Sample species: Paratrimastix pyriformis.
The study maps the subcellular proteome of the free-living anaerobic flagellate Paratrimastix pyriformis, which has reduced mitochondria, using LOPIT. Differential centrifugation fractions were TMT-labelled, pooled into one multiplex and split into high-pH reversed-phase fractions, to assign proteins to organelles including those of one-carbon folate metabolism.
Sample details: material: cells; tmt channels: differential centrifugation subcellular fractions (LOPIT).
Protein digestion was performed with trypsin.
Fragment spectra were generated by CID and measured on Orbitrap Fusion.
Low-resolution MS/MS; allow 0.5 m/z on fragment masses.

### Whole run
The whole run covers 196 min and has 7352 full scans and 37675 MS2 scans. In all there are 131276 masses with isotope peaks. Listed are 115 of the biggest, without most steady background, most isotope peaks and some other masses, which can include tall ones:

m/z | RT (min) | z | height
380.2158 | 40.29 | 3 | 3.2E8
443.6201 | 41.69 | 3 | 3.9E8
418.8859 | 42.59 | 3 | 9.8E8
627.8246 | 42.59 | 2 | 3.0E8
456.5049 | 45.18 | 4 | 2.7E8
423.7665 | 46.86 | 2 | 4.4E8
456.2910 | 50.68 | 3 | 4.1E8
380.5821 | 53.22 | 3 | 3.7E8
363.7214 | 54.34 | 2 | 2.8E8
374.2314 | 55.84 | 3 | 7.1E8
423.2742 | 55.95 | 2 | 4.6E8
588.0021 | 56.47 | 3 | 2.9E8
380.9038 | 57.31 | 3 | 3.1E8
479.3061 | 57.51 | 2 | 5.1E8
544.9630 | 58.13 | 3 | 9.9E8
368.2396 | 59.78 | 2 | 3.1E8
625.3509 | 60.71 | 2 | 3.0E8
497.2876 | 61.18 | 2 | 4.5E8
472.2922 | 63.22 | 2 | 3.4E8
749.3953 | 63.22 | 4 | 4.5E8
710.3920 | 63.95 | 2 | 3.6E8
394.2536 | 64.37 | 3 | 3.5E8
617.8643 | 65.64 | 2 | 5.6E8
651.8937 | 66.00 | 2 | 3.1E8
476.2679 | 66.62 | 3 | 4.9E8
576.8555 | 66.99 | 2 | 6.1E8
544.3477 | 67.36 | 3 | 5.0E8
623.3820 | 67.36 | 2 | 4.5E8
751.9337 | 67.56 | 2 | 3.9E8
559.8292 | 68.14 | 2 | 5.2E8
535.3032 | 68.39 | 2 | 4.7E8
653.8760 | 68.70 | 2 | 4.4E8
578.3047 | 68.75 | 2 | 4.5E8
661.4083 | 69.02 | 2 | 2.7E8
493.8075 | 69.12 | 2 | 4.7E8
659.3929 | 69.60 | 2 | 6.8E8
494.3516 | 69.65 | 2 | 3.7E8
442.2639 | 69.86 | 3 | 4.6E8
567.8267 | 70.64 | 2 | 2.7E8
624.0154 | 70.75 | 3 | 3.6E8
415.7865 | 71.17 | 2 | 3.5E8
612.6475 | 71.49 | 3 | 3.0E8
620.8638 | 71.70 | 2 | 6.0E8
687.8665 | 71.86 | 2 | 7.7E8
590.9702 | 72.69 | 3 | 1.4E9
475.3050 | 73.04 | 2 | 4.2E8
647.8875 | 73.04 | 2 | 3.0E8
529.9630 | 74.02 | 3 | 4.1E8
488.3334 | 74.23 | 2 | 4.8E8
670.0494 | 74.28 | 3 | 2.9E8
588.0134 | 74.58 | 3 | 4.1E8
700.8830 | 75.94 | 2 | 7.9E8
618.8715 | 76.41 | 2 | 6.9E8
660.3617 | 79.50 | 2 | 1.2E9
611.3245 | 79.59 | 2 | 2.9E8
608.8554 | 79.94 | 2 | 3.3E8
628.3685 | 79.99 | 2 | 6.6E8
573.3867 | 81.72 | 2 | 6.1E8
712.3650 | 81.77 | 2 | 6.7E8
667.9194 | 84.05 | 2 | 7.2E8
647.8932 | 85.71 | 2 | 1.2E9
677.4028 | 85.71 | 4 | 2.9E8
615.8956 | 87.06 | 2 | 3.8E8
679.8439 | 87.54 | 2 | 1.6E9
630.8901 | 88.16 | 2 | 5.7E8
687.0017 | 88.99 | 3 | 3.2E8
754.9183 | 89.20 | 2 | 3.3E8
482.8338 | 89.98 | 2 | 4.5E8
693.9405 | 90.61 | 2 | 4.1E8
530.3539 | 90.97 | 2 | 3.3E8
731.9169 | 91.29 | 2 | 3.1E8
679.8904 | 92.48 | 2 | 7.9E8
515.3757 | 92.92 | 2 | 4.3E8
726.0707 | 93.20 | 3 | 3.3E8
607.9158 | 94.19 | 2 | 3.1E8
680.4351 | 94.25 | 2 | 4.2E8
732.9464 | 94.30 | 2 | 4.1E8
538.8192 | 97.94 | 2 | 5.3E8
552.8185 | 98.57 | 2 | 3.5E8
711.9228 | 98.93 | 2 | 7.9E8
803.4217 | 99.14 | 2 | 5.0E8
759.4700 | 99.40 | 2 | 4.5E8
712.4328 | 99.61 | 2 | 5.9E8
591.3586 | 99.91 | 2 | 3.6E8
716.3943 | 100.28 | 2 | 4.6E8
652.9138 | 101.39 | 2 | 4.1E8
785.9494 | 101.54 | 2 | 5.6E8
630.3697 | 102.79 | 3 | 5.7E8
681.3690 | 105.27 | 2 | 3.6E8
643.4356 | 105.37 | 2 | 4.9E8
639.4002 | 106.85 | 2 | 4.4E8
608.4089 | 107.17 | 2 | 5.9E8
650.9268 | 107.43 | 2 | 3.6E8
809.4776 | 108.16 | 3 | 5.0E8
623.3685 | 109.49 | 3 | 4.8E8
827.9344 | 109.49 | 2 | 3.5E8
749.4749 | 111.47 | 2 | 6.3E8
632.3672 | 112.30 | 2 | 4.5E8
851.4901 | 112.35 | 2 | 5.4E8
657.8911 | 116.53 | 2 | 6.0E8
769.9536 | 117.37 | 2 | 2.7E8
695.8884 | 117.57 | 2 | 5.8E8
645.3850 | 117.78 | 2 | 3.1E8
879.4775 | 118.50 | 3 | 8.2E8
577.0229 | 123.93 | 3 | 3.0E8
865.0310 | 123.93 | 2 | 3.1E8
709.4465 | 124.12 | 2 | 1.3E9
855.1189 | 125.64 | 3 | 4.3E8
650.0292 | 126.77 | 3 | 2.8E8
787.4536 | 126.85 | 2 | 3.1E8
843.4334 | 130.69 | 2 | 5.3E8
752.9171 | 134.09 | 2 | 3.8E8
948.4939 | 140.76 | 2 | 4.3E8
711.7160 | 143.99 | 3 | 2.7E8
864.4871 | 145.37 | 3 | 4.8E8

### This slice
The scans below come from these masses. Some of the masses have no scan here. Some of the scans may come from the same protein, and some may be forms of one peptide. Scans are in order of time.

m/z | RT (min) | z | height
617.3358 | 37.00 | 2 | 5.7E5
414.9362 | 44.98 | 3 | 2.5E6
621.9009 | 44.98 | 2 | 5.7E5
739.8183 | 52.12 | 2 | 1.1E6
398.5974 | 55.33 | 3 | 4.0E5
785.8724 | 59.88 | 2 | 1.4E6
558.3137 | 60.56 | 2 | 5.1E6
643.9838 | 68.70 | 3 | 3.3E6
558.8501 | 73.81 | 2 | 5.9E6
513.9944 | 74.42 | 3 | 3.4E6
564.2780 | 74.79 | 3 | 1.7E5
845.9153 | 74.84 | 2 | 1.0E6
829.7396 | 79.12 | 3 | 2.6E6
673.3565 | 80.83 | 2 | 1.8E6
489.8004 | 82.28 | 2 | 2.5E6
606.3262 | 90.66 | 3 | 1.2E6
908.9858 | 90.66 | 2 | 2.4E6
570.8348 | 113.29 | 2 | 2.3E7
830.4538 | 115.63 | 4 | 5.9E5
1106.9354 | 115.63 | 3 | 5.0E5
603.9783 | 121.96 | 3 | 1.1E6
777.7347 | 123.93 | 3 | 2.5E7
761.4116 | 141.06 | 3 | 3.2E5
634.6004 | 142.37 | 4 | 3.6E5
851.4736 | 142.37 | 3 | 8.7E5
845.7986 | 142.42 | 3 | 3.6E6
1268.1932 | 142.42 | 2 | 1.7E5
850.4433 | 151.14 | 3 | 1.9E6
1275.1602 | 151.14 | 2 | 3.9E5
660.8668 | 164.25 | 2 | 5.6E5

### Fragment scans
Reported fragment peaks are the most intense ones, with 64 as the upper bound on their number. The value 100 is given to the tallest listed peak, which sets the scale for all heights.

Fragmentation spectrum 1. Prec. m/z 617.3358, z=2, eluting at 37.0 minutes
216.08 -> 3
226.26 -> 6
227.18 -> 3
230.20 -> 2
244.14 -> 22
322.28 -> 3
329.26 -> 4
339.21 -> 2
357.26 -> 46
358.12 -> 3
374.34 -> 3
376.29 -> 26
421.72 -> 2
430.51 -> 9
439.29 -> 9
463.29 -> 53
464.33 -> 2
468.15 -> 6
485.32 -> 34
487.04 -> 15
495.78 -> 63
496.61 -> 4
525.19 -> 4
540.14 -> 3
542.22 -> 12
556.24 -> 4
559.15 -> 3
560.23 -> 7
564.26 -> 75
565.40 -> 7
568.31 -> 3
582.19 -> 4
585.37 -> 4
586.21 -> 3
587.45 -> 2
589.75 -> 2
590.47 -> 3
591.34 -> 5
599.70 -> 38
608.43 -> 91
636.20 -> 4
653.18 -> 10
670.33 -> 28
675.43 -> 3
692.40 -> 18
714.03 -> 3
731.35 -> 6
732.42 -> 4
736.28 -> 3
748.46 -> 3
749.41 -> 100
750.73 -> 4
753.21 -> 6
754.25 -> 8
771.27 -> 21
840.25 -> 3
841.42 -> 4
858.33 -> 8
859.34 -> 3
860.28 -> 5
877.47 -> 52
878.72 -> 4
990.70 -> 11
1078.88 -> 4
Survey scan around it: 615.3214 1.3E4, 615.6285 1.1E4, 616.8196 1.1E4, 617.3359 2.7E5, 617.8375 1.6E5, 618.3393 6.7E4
Match: NELQGQTSK[+229.1629]
Match probability: 99%
From: BAR domain (PAPYR_4423, A0ABQ8UKC2)
Explained peaks: 216.08 [a2], 244.14 [b2], 329.26 [a3], 339.21 [b3-H2O], 357.26 [b3], 358.12 [b3 isotope], 376.29 [y1], 430.51 [y6-H2O²⁺], 439.29 [y6²⁺], 463.29 [y2], 464.33 [y2 isotope], 468.15 [b4-NH3], 485.32 [b4], 487.04 [y7-H2O²⁺], 495.78 [y7²⁺], 525.19 [b5-NH3], 542.22 [b5], 564.26 [y3], 565.40 [y3 isotope], 608.43 [precursor-H2O²⁺], 653.18 [b6-NH3], 670.33 [b6], 675.43 [y4-NH3], 692.40 [y4], 731.35 [y5-H2O], 749.41 [y5], 754.25 [b7-NH3], 771.27 [b7], 841.42 [b8-NH3], 858.33 [b8], 859.34 [b8 isotope], 877.47 [y6], 990.70 [y7]

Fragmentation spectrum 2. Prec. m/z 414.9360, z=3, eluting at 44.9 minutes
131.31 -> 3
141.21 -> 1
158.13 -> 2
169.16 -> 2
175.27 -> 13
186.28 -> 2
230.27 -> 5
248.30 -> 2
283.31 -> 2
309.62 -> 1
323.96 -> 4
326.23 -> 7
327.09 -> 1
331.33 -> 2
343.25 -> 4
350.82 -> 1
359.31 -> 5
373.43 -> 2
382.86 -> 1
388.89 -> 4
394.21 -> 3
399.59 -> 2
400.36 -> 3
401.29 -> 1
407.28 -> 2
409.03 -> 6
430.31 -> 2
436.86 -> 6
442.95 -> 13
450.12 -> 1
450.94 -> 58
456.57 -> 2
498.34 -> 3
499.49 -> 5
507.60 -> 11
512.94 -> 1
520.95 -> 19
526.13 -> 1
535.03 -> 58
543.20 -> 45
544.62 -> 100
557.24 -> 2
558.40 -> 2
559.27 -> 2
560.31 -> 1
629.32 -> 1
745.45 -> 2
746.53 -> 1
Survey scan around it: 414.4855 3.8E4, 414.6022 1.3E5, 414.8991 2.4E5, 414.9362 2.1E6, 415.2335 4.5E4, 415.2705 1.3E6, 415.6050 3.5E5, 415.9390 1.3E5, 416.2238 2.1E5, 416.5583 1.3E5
Match: [+229.1629]-EALK[+229.1629]PAR
Match probability: 95%
From: Bromodomain adjacent to zinc finger domain protein 1A (PAPYR_677, A0ABQ8UU62)
Explained peaks: 175.27 [y1], 326.23 [y3-NH3], 343.25 [y3], 359.31 [b1], 407.28 [y5²⁺], 409.03 [precursor-H2O³⁺], 430.31 [b2], 442.95 [y6²⁺], 450.94 [b4²⁺], 499.49 [b5²⁺], 535.03 [b6²⁺], 543.20 [b3]

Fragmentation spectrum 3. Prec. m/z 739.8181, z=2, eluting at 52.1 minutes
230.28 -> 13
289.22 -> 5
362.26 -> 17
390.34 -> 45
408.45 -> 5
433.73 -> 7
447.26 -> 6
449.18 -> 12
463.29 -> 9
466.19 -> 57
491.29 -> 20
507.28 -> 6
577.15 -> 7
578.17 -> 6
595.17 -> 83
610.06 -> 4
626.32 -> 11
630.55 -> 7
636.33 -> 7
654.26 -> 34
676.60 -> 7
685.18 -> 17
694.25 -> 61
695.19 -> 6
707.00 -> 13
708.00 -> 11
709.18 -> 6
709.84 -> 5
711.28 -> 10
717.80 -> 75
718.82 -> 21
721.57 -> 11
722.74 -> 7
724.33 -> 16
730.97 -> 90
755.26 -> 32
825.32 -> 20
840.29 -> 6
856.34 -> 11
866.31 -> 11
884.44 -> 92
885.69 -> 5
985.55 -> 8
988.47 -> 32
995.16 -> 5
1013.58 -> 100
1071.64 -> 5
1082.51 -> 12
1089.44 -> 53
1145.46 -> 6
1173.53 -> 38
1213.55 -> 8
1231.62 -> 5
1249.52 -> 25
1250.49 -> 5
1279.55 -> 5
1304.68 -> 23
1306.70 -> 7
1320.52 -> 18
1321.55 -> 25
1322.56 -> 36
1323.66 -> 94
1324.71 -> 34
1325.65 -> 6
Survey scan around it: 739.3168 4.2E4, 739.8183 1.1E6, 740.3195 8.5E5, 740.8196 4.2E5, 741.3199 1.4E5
Match: [+229.1629]-C[+57.0215]TYTEEC[+57.0215]MR
Match probability: 99%
From: DNA-directed RNA polymerase II subunit rpb3 (PAPYR_1158, A0ABQ8UV80)
Explained peaks: 362.26 [a1], 390.34 [b1], 449.18 [y3-NH3], 463.29 [a2], 466.19 [y3], 491.29 [b2], 595.17 [y4], 626.32 [a3], 636.33 [b3-H2O], 654.26 [b3], 724.33 [y5], 730.97 [precursor-H2O²⁺], 755.26 [b4], 825.32 [y6], 884.44 [b5], 988.47 [y7], 1013.58 [b6], 1089.44 [y8], 1145.46 [a7], 1173.53 [b7], 1304.68 [b8]

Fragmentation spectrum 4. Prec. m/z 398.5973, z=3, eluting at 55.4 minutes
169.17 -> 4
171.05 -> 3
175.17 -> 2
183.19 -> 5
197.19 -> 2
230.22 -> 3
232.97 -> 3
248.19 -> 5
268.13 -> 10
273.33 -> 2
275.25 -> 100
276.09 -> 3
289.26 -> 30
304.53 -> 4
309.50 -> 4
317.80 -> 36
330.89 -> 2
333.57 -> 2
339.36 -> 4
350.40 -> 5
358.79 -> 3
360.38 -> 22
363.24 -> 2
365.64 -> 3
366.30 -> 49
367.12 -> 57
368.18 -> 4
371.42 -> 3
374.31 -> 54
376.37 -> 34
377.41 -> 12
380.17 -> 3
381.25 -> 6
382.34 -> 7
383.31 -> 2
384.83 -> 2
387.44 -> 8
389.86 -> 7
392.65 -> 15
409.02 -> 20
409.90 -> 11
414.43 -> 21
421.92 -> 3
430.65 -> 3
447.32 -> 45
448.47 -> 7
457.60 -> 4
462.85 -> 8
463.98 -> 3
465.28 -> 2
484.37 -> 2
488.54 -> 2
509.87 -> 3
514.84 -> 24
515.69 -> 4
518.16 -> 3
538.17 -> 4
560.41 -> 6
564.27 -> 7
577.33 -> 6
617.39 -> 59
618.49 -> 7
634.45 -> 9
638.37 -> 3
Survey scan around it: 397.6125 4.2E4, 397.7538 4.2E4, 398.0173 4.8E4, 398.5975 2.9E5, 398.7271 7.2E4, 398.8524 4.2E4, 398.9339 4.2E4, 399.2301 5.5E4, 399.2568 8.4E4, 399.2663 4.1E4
Match: [+229.1629]-HPIGLAK[+229.1629]
Match probability: 99%
From: Chromatin structure-remodeling complex subunit snf21 (PAPYR_6229, A0ABQ8UFR5)
Explained peaks: 289.26 [b3²⁺], 317.80 [b4²⁺], 367.12 [b1], 368.18 [b1 isotope], 374.31 [b5²⁺], 376.37 [y1], 377.41 [y1 isotope], 392.65 [precursor-H2O³⁺], 414.43 [y6²⁺], 447.32 [y2], 448.47 [y2 isotope], 560.41 [y3], 577.33 [b3], 617.39 [y4], 618.49 [y4 isotope], 634.45 [b4]

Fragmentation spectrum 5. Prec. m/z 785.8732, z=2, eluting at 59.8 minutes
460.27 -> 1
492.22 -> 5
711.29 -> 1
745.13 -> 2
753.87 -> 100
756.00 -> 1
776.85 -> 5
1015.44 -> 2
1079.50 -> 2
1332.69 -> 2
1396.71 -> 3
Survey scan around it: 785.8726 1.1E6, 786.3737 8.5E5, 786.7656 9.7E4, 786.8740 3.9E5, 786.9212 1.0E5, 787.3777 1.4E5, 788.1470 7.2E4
Match: [+229.1629]-FDSM[+15.9949]QQEVADR
Match probability: 90%
From: BAR domain (PAPYR_4423, A0ABQ8UKC2)
Explained peaks: 460.27 [y4], 492.22 [b2], 776.85 [precursor-H2O²⁺], 1079.50 [y9], 1396.71 [b10]

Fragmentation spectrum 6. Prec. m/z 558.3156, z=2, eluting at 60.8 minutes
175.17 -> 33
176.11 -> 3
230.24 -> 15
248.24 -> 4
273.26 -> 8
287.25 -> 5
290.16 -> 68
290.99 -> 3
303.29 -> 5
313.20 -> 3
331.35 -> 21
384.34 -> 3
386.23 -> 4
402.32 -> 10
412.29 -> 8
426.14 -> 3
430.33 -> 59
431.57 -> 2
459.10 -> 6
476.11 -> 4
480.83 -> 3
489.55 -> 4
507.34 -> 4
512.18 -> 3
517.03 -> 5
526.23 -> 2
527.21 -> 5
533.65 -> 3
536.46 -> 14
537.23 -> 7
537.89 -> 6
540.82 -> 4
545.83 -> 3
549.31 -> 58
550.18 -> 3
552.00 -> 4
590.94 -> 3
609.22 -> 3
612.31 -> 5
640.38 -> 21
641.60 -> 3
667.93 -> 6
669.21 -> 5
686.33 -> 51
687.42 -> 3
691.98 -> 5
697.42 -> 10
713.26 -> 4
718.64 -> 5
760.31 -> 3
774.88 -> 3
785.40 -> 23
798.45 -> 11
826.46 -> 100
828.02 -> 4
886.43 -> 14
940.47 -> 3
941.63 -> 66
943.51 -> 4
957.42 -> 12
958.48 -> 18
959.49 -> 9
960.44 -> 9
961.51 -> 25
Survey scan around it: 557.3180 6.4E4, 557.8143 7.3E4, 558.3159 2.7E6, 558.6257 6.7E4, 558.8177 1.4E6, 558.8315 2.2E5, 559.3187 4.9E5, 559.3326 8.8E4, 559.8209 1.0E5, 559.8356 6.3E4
Match: [+229.1629]-TVPLGEDR
Match probability: 90%
From: Bromodomain adjacent to zinc finger domain protein 1A (PAPYR_677, A0ABQ8UU62)
Explained peaks: 175.17 [y1], 290.16 [y2], 303.29 [a1], 331.35 [b1], 402.32 [a2], 412.29 [b2-H2O], 430.33 [b2], 459.10 [y4-NH3], 476.11 [y4], 549.31 [precursor-H2O²⁺], 640.38 [b4], 686.33 [y6], 687.42 [y6 isotope], 697.42 [b5], 785.40 [y7], 798.45 [a6], 826.46 [b6], 941.63 [b7]

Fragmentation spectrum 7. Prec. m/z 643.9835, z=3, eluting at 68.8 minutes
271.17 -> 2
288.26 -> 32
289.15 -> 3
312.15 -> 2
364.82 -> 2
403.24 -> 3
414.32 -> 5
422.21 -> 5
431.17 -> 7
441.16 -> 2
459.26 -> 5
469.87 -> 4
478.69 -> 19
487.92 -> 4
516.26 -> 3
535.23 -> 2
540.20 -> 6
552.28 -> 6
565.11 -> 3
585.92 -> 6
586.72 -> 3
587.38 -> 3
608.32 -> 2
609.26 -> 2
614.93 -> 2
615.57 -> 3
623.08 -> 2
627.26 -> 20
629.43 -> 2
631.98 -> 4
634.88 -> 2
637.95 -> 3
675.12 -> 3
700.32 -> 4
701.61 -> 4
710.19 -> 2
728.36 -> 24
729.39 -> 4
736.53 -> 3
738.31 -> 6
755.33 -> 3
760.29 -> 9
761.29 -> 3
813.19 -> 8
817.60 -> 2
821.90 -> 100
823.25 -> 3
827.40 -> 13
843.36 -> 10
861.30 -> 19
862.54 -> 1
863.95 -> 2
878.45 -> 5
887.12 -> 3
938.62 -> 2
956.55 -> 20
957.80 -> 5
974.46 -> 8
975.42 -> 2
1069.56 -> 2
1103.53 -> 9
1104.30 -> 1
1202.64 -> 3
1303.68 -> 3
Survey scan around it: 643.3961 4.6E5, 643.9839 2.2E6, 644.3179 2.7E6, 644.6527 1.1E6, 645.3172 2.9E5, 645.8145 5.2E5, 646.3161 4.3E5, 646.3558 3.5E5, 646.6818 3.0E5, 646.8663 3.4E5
Match: [+229.1629]-NDGEDTIEVTSHDLR
Match probability: 99%
From: DNA-directed RNA polymerase II subunit rpb3 (PAPYR_1158, A0ABQ8UV80)
Explained peaks: 288.26 [y2], 364.82 [y6²⁺], 403.24 [y3], 414.32 [y7²⁺], 459.26 [b2], 478.69 [y8²⁺ or b7-H2O²⁺], 487.92 [b7²⁺], 516.26 [b3], 540.20 [y4], 552.28 [b8²⁺], 585.92 [y10²⁺], 609.26 [y5-H2O], 627.26 [y5 or b4-H2O], 728.36 [y6], 729.39 [y6 isotope], 736.53 [y13²⁺], 755.33 [b12-H2O²⁺], 760.29 [b5], 761.29 [b5 isotope], 813.19 [b13-H2O²⁺ or b13-NH3²⁺], 821.90 [b13²⁺], 827.40 [y7], 843.36 [b6-H2O], 861.30 [b6], 878.45 [b14²⁺], 956.55 [y8], 974.46 [b7], 975.42 [b7 isotope], 1069.56 [y9], 1103.53 [b8], 1202.64 [b9], 1303.68 [b10]

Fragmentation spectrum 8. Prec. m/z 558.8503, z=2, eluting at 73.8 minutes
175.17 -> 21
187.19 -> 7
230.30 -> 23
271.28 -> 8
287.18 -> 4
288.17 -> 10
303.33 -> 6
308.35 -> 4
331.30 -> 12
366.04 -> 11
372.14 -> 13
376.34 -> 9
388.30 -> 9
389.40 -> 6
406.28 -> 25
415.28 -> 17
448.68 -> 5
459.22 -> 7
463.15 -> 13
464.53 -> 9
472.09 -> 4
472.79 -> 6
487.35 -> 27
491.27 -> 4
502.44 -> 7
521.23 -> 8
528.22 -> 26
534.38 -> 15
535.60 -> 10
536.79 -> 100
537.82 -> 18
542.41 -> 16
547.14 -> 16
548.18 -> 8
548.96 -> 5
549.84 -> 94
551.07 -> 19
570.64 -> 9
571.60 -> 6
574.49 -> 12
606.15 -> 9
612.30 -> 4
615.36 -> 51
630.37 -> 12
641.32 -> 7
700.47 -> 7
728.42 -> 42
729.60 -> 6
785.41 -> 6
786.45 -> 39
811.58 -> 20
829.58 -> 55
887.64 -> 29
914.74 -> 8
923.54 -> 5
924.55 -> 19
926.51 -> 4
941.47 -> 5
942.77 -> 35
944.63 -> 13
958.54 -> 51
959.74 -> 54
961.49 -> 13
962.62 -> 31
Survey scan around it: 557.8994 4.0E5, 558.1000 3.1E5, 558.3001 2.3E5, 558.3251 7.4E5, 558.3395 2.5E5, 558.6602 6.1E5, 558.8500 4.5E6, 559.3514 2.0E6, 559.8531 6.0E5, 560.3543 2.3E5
Match: [+229.1629]-TGVQITIR
Match probability: 99%
From: OST3 / OST6 family (PAPYR_8630, A0ABQ8UDU9)
Explained peaks: 175.17 [y1], 271.28 [y2-NH3], 288.17 [y2], 303.33 [a1], 331.30 [b1], 388.30 [b2], 459.22 [a3], 487.35 [b3], 502.44 [y4], 549.84 [precursor-H2O²⁺], 615.36 [b4], 630.37 [y5], 700.47 [a5], 728.42 [b5], 786.45 [y7], 811.58 [b6-H2O], 829.58 [b6], 924.55 [b7-H2O], 942.77 [b7]

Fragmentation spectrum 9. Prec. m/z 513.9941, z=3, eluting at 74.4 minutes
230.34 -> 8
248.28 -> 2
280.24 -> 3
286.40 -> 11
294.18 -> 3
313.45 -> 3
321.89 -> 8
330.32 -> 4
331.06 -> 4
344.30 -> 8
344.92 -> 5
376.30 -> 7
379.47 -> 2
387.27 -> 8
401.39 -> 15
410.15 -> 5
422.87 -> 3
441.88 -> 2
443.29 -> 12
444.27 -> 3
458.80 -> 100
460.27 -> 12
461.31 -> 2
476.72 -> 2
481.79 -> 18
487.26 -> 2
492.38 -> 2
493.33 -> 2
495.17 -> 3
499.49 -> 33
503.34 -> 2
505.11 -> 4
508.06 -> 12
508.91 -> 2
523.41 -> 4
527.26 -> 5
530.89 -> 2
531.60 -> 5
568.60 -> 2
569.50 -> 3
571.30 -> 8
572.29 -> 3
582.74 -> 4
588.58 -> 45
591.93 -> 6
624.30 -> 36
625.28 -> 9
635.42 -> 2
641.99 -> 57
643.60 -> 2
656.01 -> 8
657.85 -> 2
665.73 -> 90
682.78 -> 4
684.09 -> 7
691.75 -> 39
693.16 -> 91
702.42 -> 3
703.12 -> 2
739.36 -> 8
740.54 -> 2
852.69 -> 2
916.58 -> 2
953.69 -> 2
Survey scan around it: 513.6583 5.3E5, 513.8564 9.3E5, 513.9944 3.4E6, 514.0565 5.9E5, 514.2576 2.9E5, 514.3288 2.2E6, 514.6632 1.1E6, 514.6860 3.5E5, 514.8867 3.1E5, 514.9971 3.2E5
Match: [+229.1629]-K[+229.1629]TLDTFK[+229.1629]
Match probability: 99%
From: BAR domain (PAPYR_4423, A0ABQ8UKC2)
Explained peaks: 376.30 [y1], 401.39 [b3²⁺], 458.80 [b4²⁺], 508.06 [precursor-H2O³⁺], 523.41 [y2], 624.30 [y3], 625.28 [y3 isotope], 739.36 [y4], 740.54 [y4 isotope], 916.58 [b4], 953.69 [y6]

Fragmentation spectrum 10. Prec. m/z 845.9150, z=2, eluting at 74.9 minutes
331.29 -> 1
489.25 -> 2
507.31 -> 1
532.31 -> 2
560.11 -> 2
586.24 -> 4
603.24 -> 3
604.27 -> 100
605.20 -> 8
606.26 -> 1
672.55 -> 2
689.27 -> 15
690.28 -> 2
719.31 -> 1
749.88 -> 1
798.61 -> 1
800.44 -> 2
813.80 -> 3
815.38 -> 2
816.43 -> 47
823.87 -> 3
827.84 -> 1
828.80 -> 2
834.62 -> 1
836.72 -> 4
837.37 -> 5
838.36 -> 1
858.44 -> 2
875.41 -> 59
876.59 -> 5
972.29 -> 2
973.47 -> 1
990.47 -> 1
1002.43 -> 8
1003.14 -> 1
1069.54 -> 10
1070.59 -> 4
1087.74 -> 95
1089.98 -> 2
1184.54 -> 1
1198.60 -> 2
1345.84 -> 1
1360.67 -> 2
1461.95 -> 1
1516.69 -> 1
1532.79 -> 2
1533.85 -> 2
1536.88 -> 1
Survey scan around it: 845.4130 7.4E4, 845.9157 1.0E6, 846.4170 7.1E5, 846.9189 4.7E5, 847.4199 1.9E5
Match: [+229.1629]-TGTDPN[+0.9840]GEPVFGNR
Match probability: 98%
From: CUB domain-containing protein (PAPYR_1095, A0ABQ8UVL7)
Explained peaks: 489.25 [b3], 586.24 [b4-H2O], 604.27 [b4], 605.20 [b4 isotope], 689.27 [y6], 690.28 [y6 isotope], 816.43 [b6], 875.41 [y8], 876.59 [y8 isotope], 1002.43 [b8], 1069.54 [y10-H2O], 1070.59 [y10-H2O isotope], 1087.74 [y10], 1198.60 [b10], 1360.67 [y13], 1516.69 [b13]

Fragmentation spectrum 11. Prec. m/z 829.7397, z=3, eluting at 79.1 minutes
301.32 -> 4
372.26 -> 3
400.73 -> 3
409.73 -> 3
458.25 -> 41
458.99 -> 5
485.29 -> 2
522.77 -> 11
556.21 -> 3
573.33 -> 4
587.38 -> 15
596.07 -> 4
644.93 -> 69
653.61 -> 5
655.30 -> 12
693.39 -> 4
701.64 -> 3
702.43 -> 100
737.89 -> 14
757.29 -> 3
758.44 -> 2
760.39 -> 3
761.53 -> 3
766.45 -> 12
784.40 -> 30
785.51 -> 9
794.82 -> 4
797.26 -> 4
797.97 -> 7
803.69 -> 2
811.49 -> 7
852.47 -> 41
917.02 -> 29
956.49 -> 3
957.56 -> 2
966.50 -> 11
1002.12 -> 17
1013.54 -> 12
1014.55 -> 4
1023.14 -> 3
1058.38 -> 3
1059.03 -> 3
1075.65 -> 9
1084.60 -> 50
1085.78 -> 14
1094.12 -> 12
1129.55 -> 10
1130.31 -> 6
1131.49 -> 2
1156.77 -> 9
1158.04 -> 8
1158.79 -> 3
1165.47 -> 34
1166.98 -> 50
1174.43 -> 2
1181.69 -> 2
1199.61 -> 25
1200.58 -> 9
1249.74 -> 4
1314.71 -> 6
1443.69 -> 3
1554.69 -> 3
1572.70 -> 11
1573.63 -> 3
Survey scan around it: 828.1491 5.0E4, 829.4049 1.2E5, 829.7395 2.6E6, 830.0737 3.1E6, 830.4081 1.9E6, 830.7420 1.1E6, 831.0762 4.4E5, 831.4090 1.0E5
Match: [+229.1629]-AAAK[+229.1629]DEEDDAGGDEVAFYR
Match probability: 99%
From: Bromodomain adjacent to zinc finger domain protein 1A (PAPYR_677, A0ABQ8UU62)
Explained peaks: 301.32 [b1], 372.26 [b2], 400.73 [b4²⁺], 458.25 [b5²⁺], 485.29 [y3], 522.77 [b6²⁺], 556.21 [y4], 587.38 [b7²⁺], 644.93 [b8²⁺], 655.30 [y5], 693.39 [b9-H2O²⁺], 702.43 [b9²⁺], 737.89 [b10²⁺], 766.45 [b11²⁺ or y6-H2O], 784.40 [y6], 785.51 [y6 isotope], 852.47 [b13²⁺], 917.02 [b14²⁺], 956.49 [y8], 966.50 [b15²⁺], 1002.12 [b16²⁺], 1013.54 [y9], 1014.55 [y9 isotope], 1023.14 [y16²⁺], 1075.65 [b17²⁺], 1084.60 [y10], 1085.78 [y10 isotope], 1094.12 [y18²⁺], 1156.77 [b7-NH3 or b18²⁺], 1199.61 [y11], 1200.58 [y11 isotope], 1314.71 [y12], 1443.69 [y13], 1554.69 [y14-H2O], 1572.70 [y14], 1573.63 [y14 isotope]

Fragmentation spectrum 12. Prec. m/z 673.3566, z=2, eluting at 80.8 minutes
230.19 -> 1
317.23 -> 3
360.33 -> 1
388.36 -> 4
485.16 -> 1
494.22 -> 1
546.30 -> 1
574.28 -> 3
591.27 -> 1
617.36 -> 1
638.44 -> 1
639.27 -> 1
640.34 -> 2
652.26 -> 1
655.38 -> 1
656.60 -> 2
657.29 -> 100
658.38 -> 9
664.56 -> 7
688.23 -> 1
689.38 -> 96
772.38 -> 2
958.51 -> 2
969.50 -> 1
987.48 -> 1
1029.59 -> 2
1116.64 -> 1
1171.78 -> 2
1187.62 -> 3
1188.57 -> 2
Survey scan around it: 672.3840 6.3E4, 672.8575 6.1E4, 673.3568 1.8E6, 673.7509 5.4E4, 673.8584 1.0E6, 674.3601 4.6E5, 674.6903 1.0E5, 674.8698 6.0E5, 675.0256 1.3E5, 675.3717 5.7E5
Match: [+229.1629]-SAWDPNSIAR
Match probability: 99%
From: OST3 / OST6 family (PAPYR_8630, A0ABQ8UDU9)
Explained peaks: 317.23 [b1], 388.36 [b2], 546.30 [a3], 574.28 [b3], 657.29 [y6], 658.38 [y6 isotope], 664.56 [precursor-H2O²⁺], 689.38 [b4], 958.51 [y8], 969.50 [b7-H2O], 987.48 [b7], 1171.78 [b9]

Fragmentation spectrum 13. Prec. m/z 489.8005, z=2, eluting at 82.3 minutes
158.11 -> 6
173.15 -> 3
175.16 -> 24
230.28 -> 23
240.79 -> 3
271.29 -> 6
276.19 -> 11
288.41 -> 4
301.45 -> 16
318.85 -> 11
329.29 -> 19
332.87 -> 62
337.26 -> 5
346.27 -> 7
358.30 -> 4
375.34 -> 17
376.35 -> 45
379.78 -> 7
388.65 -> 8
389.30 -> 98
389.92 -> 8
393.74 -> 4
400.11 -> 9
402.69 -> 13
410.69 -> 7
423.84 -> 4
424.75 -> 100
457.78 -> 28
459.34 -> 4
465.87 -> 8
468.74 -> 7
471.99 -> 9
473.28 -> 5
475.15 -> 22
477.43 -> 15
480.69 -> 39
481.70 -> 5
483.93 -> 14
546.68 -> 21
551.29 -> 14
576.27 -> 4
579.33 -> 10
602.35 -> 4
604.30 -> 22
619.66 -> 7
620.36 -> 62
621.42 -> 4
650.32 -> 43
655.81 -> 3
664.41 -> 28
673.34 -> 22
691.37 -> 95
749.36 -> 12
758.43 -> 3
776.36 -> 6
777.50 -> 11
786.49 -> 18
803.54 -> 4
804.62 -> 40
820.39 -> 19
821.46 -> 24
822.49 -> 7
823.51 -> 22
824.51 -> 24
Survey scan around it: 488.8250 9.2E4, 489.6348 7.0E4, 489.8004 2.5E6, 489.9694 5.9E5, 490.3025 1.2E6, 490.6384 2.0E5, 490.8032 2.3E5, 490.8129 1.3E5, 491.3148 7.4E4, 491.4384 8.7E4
Match: [+229.1629]-VAGFSIR
Match probability: 99%
From: Bromodomain adjacent to zinc finger domain protein 1A (PAPYR_677, A0ABQ8UU62)
Explained peaks: 158.11 [y1-NH3], 175.16 [y1], 271.29 [y2-NH3], 288.41 [y2], 301.45 [a1], 329.29 [b1], 358.30 [y3-NH3], 375.34 [y3], 400.11 [b2], 480.69 [precursor-H2O²⁺], 579.33 [y5], 604.30 [b4], 650.32 [y6], 673.34 [b5-H2O], 691.37 [b5], 786.49 [b6-H2O], 804.62 [b6]

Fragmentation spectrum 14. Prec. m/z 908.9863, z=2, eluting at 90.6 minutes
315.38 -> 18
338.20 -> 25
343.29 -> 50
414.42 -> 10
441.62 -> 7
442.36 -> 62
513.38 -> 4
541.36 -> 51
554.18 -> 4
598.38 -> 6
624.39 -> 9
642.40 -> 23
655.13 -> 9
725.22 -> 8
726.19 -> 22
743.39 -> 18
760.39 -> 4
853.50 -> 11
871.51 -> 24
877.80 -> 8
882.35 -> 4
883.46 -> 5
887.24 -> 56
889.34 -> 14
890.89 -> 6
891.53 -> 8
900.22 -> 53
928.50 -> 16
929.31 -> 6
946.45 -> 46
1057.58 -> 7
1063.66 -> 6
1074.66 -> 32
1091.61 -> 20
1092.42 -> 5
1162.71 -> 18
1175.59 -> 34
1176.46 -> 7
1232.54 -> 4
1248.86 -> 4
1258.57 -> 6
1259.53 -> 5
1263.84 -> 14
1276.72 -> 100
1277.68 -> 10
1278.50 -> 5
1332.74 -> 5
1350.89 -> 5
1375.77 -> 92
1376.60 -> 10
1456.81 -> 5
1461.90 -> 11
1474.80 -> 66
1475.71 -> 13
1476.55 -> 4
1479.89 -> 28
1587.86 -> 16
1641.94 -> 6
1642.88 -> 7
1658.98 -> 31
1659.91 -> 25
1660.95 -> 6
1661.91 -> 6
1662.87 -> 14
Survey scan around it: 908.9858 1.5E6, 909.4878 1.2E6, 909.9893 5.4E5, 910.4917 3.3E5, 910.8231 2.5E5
Match: [+229.1629]-LVVTTQGYATSEYR
Match probability: 99%
From: CUB domain-containing protein (PAPYR_1095, A0ABQ8UVL7)
Explained peaks: 315.38 [a1], 338.20 [y2], 343.29 [b1], 414.42 [a2], 442.36 [b2], 513.38 [a3], 541.36 [b3], 554.18 [y4], 624.39 [b4-H2O], 642.40 [b4], 655.13 [y5], 726.19 [y6], 743.39 [b5], 853.50 [b6-H2O], 871.51 [b6], 889.34 [y7], 900.22 [precursor-H2O²⁺], 928.50 [b7], 929.31 [b7 isotope], 946.45 [y8], 1057.58 [y9-NH3], 1063.66 [a8], 1074.66 [y9], 1091.61 [b8], 1092.42 [b8 isotope], 1162.71 [b9], 1175.59 [y10], 1176.46 [y10 isotope], 1258.57 [y11-H2O], 1263.84 [b10], 1276.72 [y11], 1277.68 [y11 isotope], 1332.74 [b11-H2O], 1350.89 [b11], 1375.77 [y12], 1376.60 [y12 isotope], 1456.81 [y13-H2O], 1461.90 [b12-H2O], 1474.80 [y13], 1475.71 [y13 isotope], 1479.89 [b12], 1642.88 [b13]

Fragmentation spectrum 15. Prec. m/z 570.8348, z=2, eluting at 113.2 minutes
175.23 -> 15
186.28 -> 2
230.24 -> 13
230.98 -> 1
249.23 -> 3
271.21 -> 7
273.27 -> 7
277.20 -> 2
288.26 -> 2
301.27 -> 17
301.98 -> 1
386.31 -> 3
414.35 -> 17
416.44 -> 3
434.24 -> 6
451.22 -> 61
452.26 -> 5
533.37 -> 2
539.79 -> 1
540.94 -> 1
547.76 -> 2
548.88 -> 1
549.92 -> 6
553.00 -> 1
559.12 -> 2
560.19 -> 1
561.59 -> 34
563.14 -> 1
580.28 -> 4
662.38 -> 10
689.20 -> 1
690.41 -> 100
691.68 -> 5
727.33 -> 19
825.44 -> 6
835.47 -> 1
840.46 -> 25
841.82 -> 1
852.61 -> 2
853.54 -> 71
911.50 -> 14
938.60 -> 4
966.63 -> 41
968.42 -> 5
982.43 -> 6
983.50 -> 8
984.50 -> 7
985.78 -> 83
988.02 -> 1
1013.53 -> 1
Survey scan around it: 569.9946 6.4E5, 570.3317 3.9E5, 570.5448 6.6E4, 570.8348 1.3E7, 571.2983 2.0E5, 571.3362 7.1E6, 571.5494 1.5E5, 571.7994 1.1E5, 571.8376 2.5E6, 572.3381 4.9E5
Match: [+229.1629]-AFLEYLR
Match probability: 55%
Competing matches: [+229.1629]-AFLELYR (confidence 15%)
Explained peaks (best match): 175.23 [y1], 271.21 [y2-NH3], 273.27 [a1], 301.27 [b1], 434.24 [y3-NH3], 451.22 [y3], 452.26 [y3 isotope], 533.37 [a3], 580.28 [y4], 662.38 [a4], 690.41 [b4], 825.44 [a5], 840.46 [y6], 853.54 [b5], 938.60 [a6], 966.63 [b6]

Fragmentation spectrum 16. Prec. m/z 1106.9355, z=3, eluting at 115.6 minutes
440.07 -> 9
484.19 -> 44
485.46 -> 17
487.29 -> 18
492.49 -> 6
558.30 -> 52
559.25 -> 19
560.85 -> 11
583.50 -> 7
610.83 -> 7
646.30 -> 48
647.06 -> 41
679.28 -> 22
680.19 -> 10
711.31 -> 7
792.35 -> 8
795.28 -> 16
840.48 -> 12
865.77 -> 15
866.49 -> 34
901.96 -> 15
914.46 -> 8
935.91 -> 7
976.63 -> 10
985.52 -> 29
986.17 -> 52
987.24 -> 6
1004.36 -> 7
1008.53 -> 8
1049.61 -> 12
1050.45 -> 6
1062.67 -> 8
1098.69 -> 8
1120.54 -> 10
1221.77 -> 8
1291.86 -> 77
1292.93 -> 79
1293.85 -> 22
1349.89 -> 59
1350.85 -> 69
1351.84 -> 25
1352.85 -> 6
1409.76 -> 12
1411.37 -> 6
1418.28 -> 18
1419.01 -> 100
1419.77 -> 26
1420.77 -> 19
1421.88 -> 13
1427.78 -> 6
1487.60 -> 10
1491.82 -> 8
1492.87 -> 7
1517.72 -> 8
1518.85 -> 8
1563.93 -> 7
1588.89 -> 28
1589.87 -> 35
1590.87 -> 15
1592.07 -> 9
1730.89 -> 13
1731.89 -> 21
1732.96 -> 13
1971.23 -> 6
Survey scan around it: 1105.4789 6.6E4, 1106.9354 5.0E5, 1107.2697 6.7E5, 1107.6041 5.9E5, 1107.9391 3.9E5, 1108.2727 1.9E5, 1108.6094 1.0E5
Match: [+229.1629]-ASVAPPPEAATQPAAPAAAEPPASVEQVPVIR
Match probability: 90%
From: Bromodomain adjacent to zinc finger domain protein 1A (PAPYR_677, A0ABQ8UU62)
Explained peaks: 484.19 [y4], 487.29 [b3], 558.30 [b4], 559.25 [b4 isotope], 560.85 [b10²⁺], 583.50 [y5], 646.30 [y12²⁺], 840.48 [y7], 865.77 [y17²⁺], 901.96 [y18²⁺], 914.46 [b18²⁺], 976.63 [y20-H2O²⁺], 985.52 [y20²⁺], 1008.53 [y9-H2O], 1049.61 [b9 or y21²⁺], 1120.54 [b10], 1221.77 [b11], 1291.86 [y12], 1349.89 [b12], 1418.28 [b28²⁺], 1420.77 [y13], 1421.88 [y13 isotope], 1491.82 [y14], 1492.87 [y14 isotope], 1517.72 [b14], 1518.85 [b14 isotope], 1563.93 [b31-H2O²⁺], 1588.89 [b15], 1730.89 [y17]

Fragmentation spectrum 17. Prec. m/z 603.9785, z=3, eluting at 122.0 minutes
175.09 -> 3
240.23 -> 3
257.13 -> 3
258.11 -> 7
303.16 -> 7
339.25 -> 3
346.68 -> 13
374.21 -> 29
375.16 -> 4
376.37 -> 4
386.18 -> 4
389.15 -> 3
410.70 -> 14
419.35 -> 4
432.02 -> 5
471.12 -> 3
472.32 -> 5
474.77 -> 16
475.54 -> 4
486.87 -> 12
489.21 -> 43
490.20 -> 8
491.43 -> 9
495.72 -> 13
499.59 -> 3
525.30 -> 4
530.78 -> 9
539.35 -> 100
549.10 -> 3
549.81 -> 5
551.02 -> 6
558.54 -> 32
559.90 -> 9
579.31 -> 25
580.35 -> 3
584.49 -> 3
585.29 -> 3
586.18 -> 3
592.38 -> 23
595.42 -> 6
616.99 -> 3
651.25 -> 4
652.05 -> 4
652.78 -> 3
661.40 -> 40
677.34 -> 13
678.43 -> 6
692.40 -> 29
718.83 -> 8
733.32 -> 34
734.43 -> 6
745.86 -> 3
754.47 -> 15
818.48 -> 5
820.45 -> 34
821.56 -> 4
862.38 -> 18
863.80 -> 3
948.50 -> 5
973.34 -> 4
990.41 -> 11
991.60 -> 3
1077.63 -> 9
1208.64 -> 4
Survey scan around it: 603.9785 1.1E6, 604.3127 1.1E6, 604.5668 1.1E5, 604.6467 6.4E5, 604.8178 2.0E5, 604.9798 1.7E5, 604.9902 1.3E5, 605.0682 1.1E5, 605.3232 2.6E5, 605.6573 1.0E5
Match: [+229.1629]-MAFLQQEMLDAQR
Match probability: 99%
From: Bromodomain adjacent to zinc finger domain protein 1A (PAPYR_677, A0ABQ8UU62)
Explained peaks: 175.09 [y1], 303.16 [y2], 346.68 [b4²⁺], 374.21 [y3], 375.16 [y3 isotope], 410.70 [b5²⁺], 474.77 [b6²⁺], 486.87 [y8-H2O²⁺], 489.21 [y4], 490.20 [y4 isotope], 495.72 [y8²⁺], 539.35 [b7²⁺], 559.90 [y9²⁺], 579.31 [b3], 580.35 [b3 isotope], 585.29 [y5-NH3], 661.40 [b9²⁺], 692.40 [b4], 718.83 [b10²⁺], 733.32 [y6], 734.43 [y6 isotope], 754.47 [b11²⁺], 818.48 [b12²⁺], 820.45 [b5], 821.56 [b5 isotope], 862.38 [y7], 948.50 [b6], 990.41 [y8], 991.60 [y8 isotope], 1077.63 [b7], 1208.64 [b8]

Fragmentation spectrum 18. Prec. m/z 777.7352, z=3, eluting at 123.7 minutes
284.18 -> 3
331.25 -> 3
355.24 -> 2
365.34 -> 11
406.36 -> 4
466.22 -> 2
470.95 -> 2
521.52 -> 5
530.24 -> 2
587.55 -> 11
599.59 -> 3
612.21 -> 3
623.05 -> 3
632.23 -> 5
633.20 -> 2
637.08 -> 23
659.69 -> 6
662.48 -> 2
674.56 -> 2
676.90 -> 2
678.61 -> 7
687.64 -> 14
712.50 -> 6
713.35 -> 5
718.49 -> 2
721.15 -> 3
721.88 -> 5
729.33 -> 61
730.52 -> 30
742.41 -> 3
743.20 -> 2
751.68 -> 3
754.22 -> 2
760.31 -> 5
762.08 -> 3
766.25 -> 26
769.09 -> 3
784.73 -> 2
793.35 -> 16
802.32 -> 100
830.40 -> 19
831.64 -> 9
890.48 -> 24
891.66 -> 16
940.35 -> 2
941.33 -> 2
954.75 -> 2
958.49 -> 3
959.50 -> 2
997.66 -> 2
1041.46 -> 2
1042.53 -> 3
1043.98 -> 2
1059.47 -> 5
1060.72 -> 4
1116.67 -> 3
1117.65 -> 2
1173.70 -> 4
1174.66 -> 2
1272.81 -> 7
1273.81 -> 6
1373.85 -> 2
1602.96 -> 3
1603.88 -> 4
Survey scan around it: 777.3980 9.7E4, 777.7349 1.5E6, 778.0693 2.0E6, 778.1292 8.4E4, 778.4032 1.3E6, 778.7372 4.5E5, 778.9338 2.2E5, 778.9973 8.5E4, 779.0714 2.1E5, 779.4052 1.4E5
Match: not identified

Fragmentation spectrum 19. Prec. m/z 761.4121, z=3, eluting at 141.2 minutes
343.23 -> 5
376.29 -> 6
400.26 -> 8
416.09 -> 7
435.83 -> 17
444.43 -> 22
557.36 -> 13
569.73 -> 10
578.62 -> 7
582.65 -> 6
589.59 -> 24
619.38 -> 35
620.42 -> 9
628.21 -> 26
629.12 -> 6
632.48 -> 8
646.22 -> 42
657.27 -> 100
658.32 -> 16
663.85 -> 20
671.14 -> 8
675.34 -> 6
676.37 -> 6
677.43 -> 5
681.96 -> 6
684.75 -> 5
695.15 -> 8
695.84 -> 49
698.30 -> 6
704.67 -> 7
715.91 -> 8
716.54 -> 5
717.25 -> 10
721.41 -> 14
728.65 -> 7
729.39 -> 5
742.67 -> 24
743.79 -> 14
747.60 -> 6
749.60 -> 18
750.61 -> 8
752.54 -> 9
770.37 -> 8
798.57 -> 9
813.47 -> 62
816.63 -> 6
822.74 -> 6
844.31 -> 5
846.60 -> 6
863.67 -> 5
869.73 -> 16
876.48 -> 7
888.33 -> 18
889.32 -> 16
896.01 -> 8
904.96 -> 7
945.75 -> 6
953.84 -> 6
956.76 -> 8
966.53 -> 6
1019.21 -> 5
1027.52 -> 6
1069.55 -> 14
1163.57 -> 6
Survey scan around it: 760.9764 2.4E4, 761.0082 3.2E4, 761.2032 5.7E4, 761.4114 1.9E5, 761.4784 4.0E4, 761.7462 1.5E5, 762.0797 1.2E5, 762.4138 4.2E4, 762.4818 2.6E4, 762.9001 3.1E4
Match: [+229.1629]-LVENAIAESVADALPGSPSGR
Match probability: 90%
From: Bromodomain adjacent to zinc finger domain protein 1A (PAPYR_677, A0ABQ8UU62)
Explained peaks: 343.23 [b1], 416.09 [y4], 619.38 [b10-H2O²⁺], 628.21 [b10²⁺], 657.27 [y7], 658.32 [y7 isotope], 663.85 [b11²⁺], 721.41 [b12²⁺], 770.37 [y8], 813.47 [b14²⁺], 869.73 [b6], 1027.52 [y11], 1069.55 [b8]

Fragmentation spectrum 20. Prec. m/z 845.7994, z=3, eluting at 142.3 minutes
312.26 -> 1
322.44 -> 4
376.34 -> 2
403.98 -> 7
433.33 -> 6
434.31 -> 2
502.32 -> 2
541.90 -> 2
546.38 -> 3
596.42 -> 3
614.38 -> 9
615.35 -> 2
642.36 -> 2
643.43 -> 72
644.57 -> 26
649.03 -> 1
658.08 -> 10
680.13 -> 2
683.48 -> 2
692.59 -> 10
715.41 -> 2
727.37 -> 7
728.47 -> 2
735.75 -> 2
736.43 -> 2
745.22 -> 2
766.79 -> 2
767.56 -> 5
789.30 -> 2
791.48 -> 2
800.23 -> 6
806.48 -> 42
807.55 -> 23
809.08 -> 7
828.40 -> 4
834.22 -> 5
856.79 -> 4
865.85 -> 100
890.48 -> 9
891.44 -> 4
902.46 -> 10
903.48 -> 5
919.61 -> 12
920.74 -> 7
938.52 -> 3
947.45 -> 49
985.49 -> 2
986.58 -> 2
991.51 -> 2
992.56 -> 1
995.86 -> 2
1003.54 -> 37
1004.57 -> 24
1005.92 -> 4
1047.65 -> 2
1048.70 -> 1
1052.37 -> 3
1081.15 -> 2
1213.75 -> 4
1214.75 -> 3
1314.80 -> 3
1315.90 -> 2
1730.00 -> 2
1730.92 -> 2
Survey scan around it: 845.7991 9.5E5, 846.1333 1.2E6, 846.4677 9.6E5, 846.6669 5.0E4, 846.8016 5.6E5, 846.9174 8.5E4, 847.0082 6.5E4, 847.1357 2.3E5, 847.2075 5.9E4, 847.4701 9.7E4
Match: [+229.1629]-SPDEMLTPLTSSQIYPLGK[+229.1629]
Match probability: 99%
From: OST3 / OST6 family (PAPYR_8630, A0ABQ8UDU9)
Explained peaks: 322.44 [y4²⁺], 403.98 [y5²⁺], 433.33 [y2], 434.31 [y2 isotope], 546.38 [y3], 643.43 [y4], 644.57 [y4 isotope], 658.08 [b10²⁺], 692.59 [b11-H2O²⁺], 789.30 [b5], 806.48 [y5], 807.55 [y5 isotope], 865.85 [b14²⁺], 902.46 [b6], 903.48 [b6 isotope], 919.61 [y6], 920.74 [y6 isotope], 947.45 [b15²⁺], 985.49 [b7-H2O], 986.58 [b7-H2O isotope], 1003.54 [b7], 1004.57 [b7 isotope], 1047.65 [y7], 1048.70 [y7 isotope], 1213.75 [b9], 1214.75 [b9 isotope], 1314.80 [b10], 1315.90 [b10 isotope]

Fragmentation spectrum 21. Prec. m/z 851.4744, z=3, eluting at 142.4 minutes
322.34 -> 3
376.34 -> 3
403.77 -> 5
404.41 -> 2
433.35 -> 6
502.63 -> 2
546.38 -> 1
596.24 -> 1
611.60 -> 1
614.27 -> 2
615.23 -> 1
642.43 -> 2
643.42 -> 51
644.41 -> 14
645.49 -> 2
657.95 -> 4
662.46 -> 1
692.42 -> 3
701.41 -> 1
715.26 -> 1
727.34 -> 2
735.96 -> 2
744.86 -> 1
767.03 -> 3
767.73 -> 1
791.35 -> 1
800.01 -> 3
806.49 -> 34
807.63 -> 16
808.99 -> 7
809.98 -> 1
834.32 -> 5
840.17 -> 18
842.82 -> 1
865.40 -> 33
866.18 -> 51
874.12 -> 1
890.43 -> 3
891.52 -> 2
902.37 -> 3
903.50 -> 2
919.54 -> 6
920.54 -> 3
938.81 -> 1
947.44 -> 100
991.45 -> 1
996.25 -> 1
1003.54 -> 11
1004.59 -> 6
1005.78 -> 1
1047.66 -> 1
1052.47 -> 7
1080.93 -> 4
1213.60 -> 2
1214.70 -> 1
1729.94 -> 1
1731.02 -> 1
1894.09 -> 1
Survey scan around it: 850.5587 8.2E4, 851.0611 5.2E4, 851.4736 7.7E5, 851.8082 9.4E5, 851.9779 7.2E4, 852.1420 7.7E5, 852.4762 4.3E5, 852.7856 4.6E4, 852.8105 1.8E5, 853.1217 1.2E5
Match: [+229.1629]-SPDEM[+15.9949]LTPLTSSQIYPLGK[+229.1629] at M+1
Match probability: 90%
From: OST3 / OST6 family (PAPYR_8630, A0ABQ8UDU9)
Explained peaks: 322.34 [y4²⁺], 376.34 [y1], 403.77 [y5²⁺], 433.35 [y2], 546.38 [y3], 643.42 [y4], 644.41 [y4 isotope], 767.03 [y12²⁺], 806.49 [y5], 807.63 [y5 isotope], 890.43 [a6], 919.54 [y6], 920.54 [y6 isotope], 947.44 [y15²⁺], 1047.66 [y7], 1894.09 [y15]

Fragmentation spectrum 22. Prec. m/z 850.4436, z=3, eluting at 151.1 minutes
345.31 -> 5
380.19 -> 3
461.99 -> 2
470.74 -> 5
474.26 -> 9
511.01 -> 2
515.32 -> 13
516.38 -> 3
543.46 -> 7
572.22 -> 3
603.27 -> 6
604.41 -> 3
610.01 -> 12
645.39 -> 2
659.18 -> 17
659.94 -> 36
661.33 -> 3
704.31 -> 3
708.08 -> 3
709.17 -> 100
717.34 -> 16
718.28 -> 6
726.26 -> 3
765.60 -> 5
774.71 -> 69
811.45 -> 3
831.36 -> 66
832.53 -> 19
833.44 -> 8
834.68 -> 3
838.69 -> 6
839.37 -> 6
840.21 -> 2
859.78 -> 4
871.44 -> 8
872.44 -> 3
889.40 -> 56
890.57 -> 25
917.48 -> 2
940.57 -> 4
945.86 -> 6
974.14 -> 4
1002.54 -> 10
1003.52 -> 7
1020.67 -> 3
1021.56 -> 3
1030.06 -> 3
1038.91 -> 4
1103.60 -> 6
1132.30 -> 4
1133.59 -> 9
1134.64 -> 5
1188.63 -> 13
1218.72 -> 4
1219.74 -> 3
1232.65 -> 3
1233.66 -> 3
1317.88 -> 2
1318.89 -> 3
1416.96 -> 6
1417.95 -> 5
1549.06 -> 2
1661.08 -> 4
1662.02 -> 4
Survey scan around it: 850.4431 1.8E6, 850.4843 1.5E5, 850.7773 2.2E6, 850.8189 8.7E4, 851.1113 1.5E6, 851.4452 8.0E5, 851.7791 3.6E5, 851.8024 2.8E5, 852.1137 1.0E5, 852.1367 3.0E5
Match: [+229.1629]-TALPNLTYDVVMLGDGGEEGLR
Match probability: 99%
From: Bromodomain adjacent to zinc finger domain protein 1A (PAPYR_677, A0ABQ8UU62)
Explained peaks: 345.31 [y3], 474.26 [y4], 515.32 [b3], 516.38 [b3 isotope], 603.27 [y5], 604.41 [y5 isotope], 610.01 [b9²⁺], 709.17 [b11²⁺], 717.34 [y7], 718.28 [y7 isotope], 765.60 [b12-H2O²⁺], 774.71 [b12²⁺], 831.36 [b13²⁺], 839.37 [b6], 840.21 [b6 isotope], 871.44 [y9-H2O], 889.40 [y9], 890.57 [y9 isotope], 940.57 [b7], 974.14 [b17²⁺], 1002.54 [y10], 1003.52 [y10 isotope], 1103.60 [b8], 1133.59 [y11], 1134.64 [y11 isotope], 1218.72 [b9], 1219.74 [b9 isotope], 1232.65 [y12]

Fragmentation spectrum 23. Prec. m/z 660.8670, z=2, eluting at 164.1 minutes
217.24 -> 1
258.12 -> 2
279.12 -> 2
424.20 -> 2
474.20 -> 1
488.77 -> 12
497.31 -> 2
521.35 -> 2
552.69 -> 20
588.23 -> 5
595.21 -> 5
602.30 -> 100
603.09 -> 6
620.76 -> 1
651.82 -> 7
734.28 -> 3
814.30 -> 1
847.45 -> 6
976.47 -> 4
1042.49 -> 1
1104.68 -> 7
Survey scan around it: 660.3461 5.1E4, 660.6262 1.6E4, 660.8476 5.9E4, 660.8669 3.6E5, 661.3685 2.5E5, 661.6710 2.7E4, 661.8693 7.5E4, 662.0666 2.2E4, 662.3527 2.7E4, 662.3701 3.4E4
Match: [+229.1629]-DFELLEQVV
Match probability: 90%
From: BAR domain (PAPYR_4423, A0ABQ8UKC2)
Explained peaks: 488.77 [b6²⁺ or y8²⁺], 651.82 [precursor-H2O²⁺], 734.28 [b4], 847.45 [b5], 1104.68 [b7]

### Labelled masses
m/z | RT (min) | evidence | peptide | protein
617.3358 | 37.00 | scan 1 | NELQGQTSK[+229.1629] | BAR domain (A0ABQ8UKC2)
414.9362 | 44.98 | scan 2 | [+229.1629]-EALK[+229.1629]PAR | Bromodomain adjacent to zinc finger domain protein 1A (A0ABQ8UU62)
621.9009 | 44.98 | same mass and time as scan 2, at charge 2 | [+229.1629]-EALK[+229.1629]PAR | Bromodomain adjacent to zinc finger domain protein 1A (A0ABQ8UU62)
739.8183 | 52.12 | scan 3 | [+229.1629]-C[+57.0215]TYTEEC[+57.0215]MR | DNA-directed RNA polymerase II subunit rpb3 (A0ABQ8UV80)
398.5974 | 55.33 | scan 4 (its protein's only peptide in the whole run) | [+229.1629]-HPIGLAK[+229.1629] | Chromatin structure-remodeling complex subunit snf21 (A0ABQ8UFR5) (rests on one peptide)
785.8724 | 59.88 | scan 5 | [+229.1629]-FDSM[+15.9949]QQEVADR | BAR domain (A0ABQ8UKC2)
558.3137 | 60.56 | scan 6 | [+229.1629]-TVPLGEDR | Bromodomain adjacent to zinc finger domain protein 1A (A0ABQ8UU62)
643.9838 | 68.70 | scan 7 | [+229.1629]-NDGEDTIEVTSHDLR | DNA-directed RNA polymerase II subunit rpb3 (A0ABQ8UV80)
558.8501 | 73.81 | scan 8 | [+229.1629]-TGVQITIR | OST3 / OST6 family (A0ABQ8UDU9)
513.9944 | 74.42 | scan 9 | [+229.1629]-K[+229.1629]TLDTFK[+229.1629] | BAR domain (A0ABQ8UKC2)
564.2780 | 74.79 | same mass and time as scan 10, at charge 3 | [+229.1629]-TGTDPN[+0.9840]GEPVFGNR | CUB domain-containing protein (A0ABQ8UVL7)
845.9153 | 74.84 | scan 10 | [+229.1629]-TGTDPN[+0.9840]GEPVFGNR | CUB domain-containing protein (A0ABQ8UVL7)
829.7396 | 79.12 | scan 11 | [+229.1629]-AAAK[+229.1629]DEEDDAGGDEVAFYR | Bromodomain adjacent to zinc finger domain protein 1A (A0ABQ8UU62)
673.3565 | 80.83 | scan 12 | [+229.1629]-SAWDPNSIAR | OST3 / OST6 family (A0ABQ8UDU9)
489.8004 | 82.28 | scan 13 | [+229.1629]-VAGFSIR | Bromodomain adjacent to zinc finger domain protein 1A (A0ABQ8UU62)
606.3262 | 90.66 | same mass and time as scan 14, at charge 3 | [+229.1629]-LVVTTQGYATSEYR | CUB domain-containing protein (A0ABQ8UVL7)
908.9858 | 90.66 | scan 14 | [+229.1629]-LVVTTQGYATSEYR | CUB domain-containing protein (A0ABQ8UVL7)
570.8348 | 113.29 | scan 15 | [+229.1629]-AFLEYLR (uncertain) | -
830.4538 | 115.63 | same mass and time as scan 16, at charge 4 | [+229.1629]-ASVAPPPEAATQPAAPAAAEPPASVEQVPVIR | Bromodomain adjacent to zinc finger domain protein 1A (A0ABQ8UU62)
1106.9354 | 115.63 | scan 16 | [+229.1629]-ASVAPPPEAATQPAAPAAAEPPASVEQVPVIR | Bromodomain adjacent to zinc finger domain protein 1A (A0ABQ8UU62)
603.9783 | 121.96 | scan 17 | [+229.1629]-MAFLQQEMLDAQR | Bromodomain adjacent to zinc finger domain protein 1A (A0ABQ8UU62)
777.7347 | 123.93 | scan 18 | unknown | -
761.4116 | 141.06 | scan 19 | [+229.1629]-LVENAIAESVADALPGSPSGR | Bromodomain adjacent to zinc finger domain protein 1A (A0ABQ8UU62)
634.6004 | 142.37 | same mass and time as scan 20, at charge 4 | [+229.1629]-SPDEMLTPLTSSQIYPLGK[+229.1629] | OST3 / OST6 family (A0ABQ8UDU9)
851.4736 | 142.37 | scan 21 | [+229.1629]-SPDEM[+15.9949]LTPLTSSQIYPLGK[+229.1629] at M+1 | OST3 / OST6 family (A0ABQ8UDU9)
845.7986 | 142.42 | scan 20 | [+229.1629]-SPDEMLTPLTSSQIYPLGK[+229.1629] | OST3 / OST6 family (A0ABQ8UDU9)
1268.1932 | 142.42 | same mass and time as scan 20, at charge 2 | [+229.1629]-SPDEMLTPLTSSQIYPLGK[+229.1629] | OST3 / OST6 family (A0ABQ8UDU9)
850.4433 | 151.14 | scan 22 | [+229.1629]-TALPNLTYDVVMLGDGGEEGLR | Bromodomain adjacent to zinc finger domain protein 1A (A0ABQ8UU62)
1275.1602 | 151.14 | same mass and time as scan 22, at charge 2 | [+229.1629]-TALPNLTYDVVMLGDGGEEGLR | Bromodomain adjacent to zinc finger domain protein 1A (A0ABQ8UU62)
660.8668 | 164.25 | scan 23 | [+229.1629]-DFELLEQVV | BAR domain (A0ABQ8UKC2)

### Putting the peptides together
- Scans 1, 5, 9 and 23: 4 peptides of BAR domain (PAPYR_4423, A0ABQ8UKC2). These scans cover residues 41-47, 155-163, 185-195 and 204-212 of its 265 residues.
- Scans 2, 6, 11, 13, 16, 17, 19 and 22: 8 peptides of Bromodomain adjacent to zinc finger domain protein 1A (PAPYR_677, A0ABQ8UU62). These scans cover residues 195-216, 223-229, 716-736, 835-853, 1235-1249, 1373-1385 and 1448-1479 of its 1480 residues.
- Scans 3 and 7: 2 peptides of DNA-directed RNA polymerase II subunit rpb3 (PAPYR_1158, A0ABQ8UV80). These scans cover residues 89-103 and 205-213 of its 279 residues.
- Scans 8, 12, 20 and 21: 3 peptides of OST3 / OST6 family (PAPYR_8630, A0ABQ8UDU9). These scans cover residues 108-136 and 142-149 of its 285 residues.
- Scans 10 and 14: 2 peptides of CUB domain-containing protein (PAPYR_1095, A0ABQ8UVL7). These scans cover residues 288-301 and 377-390 of its 829 residues.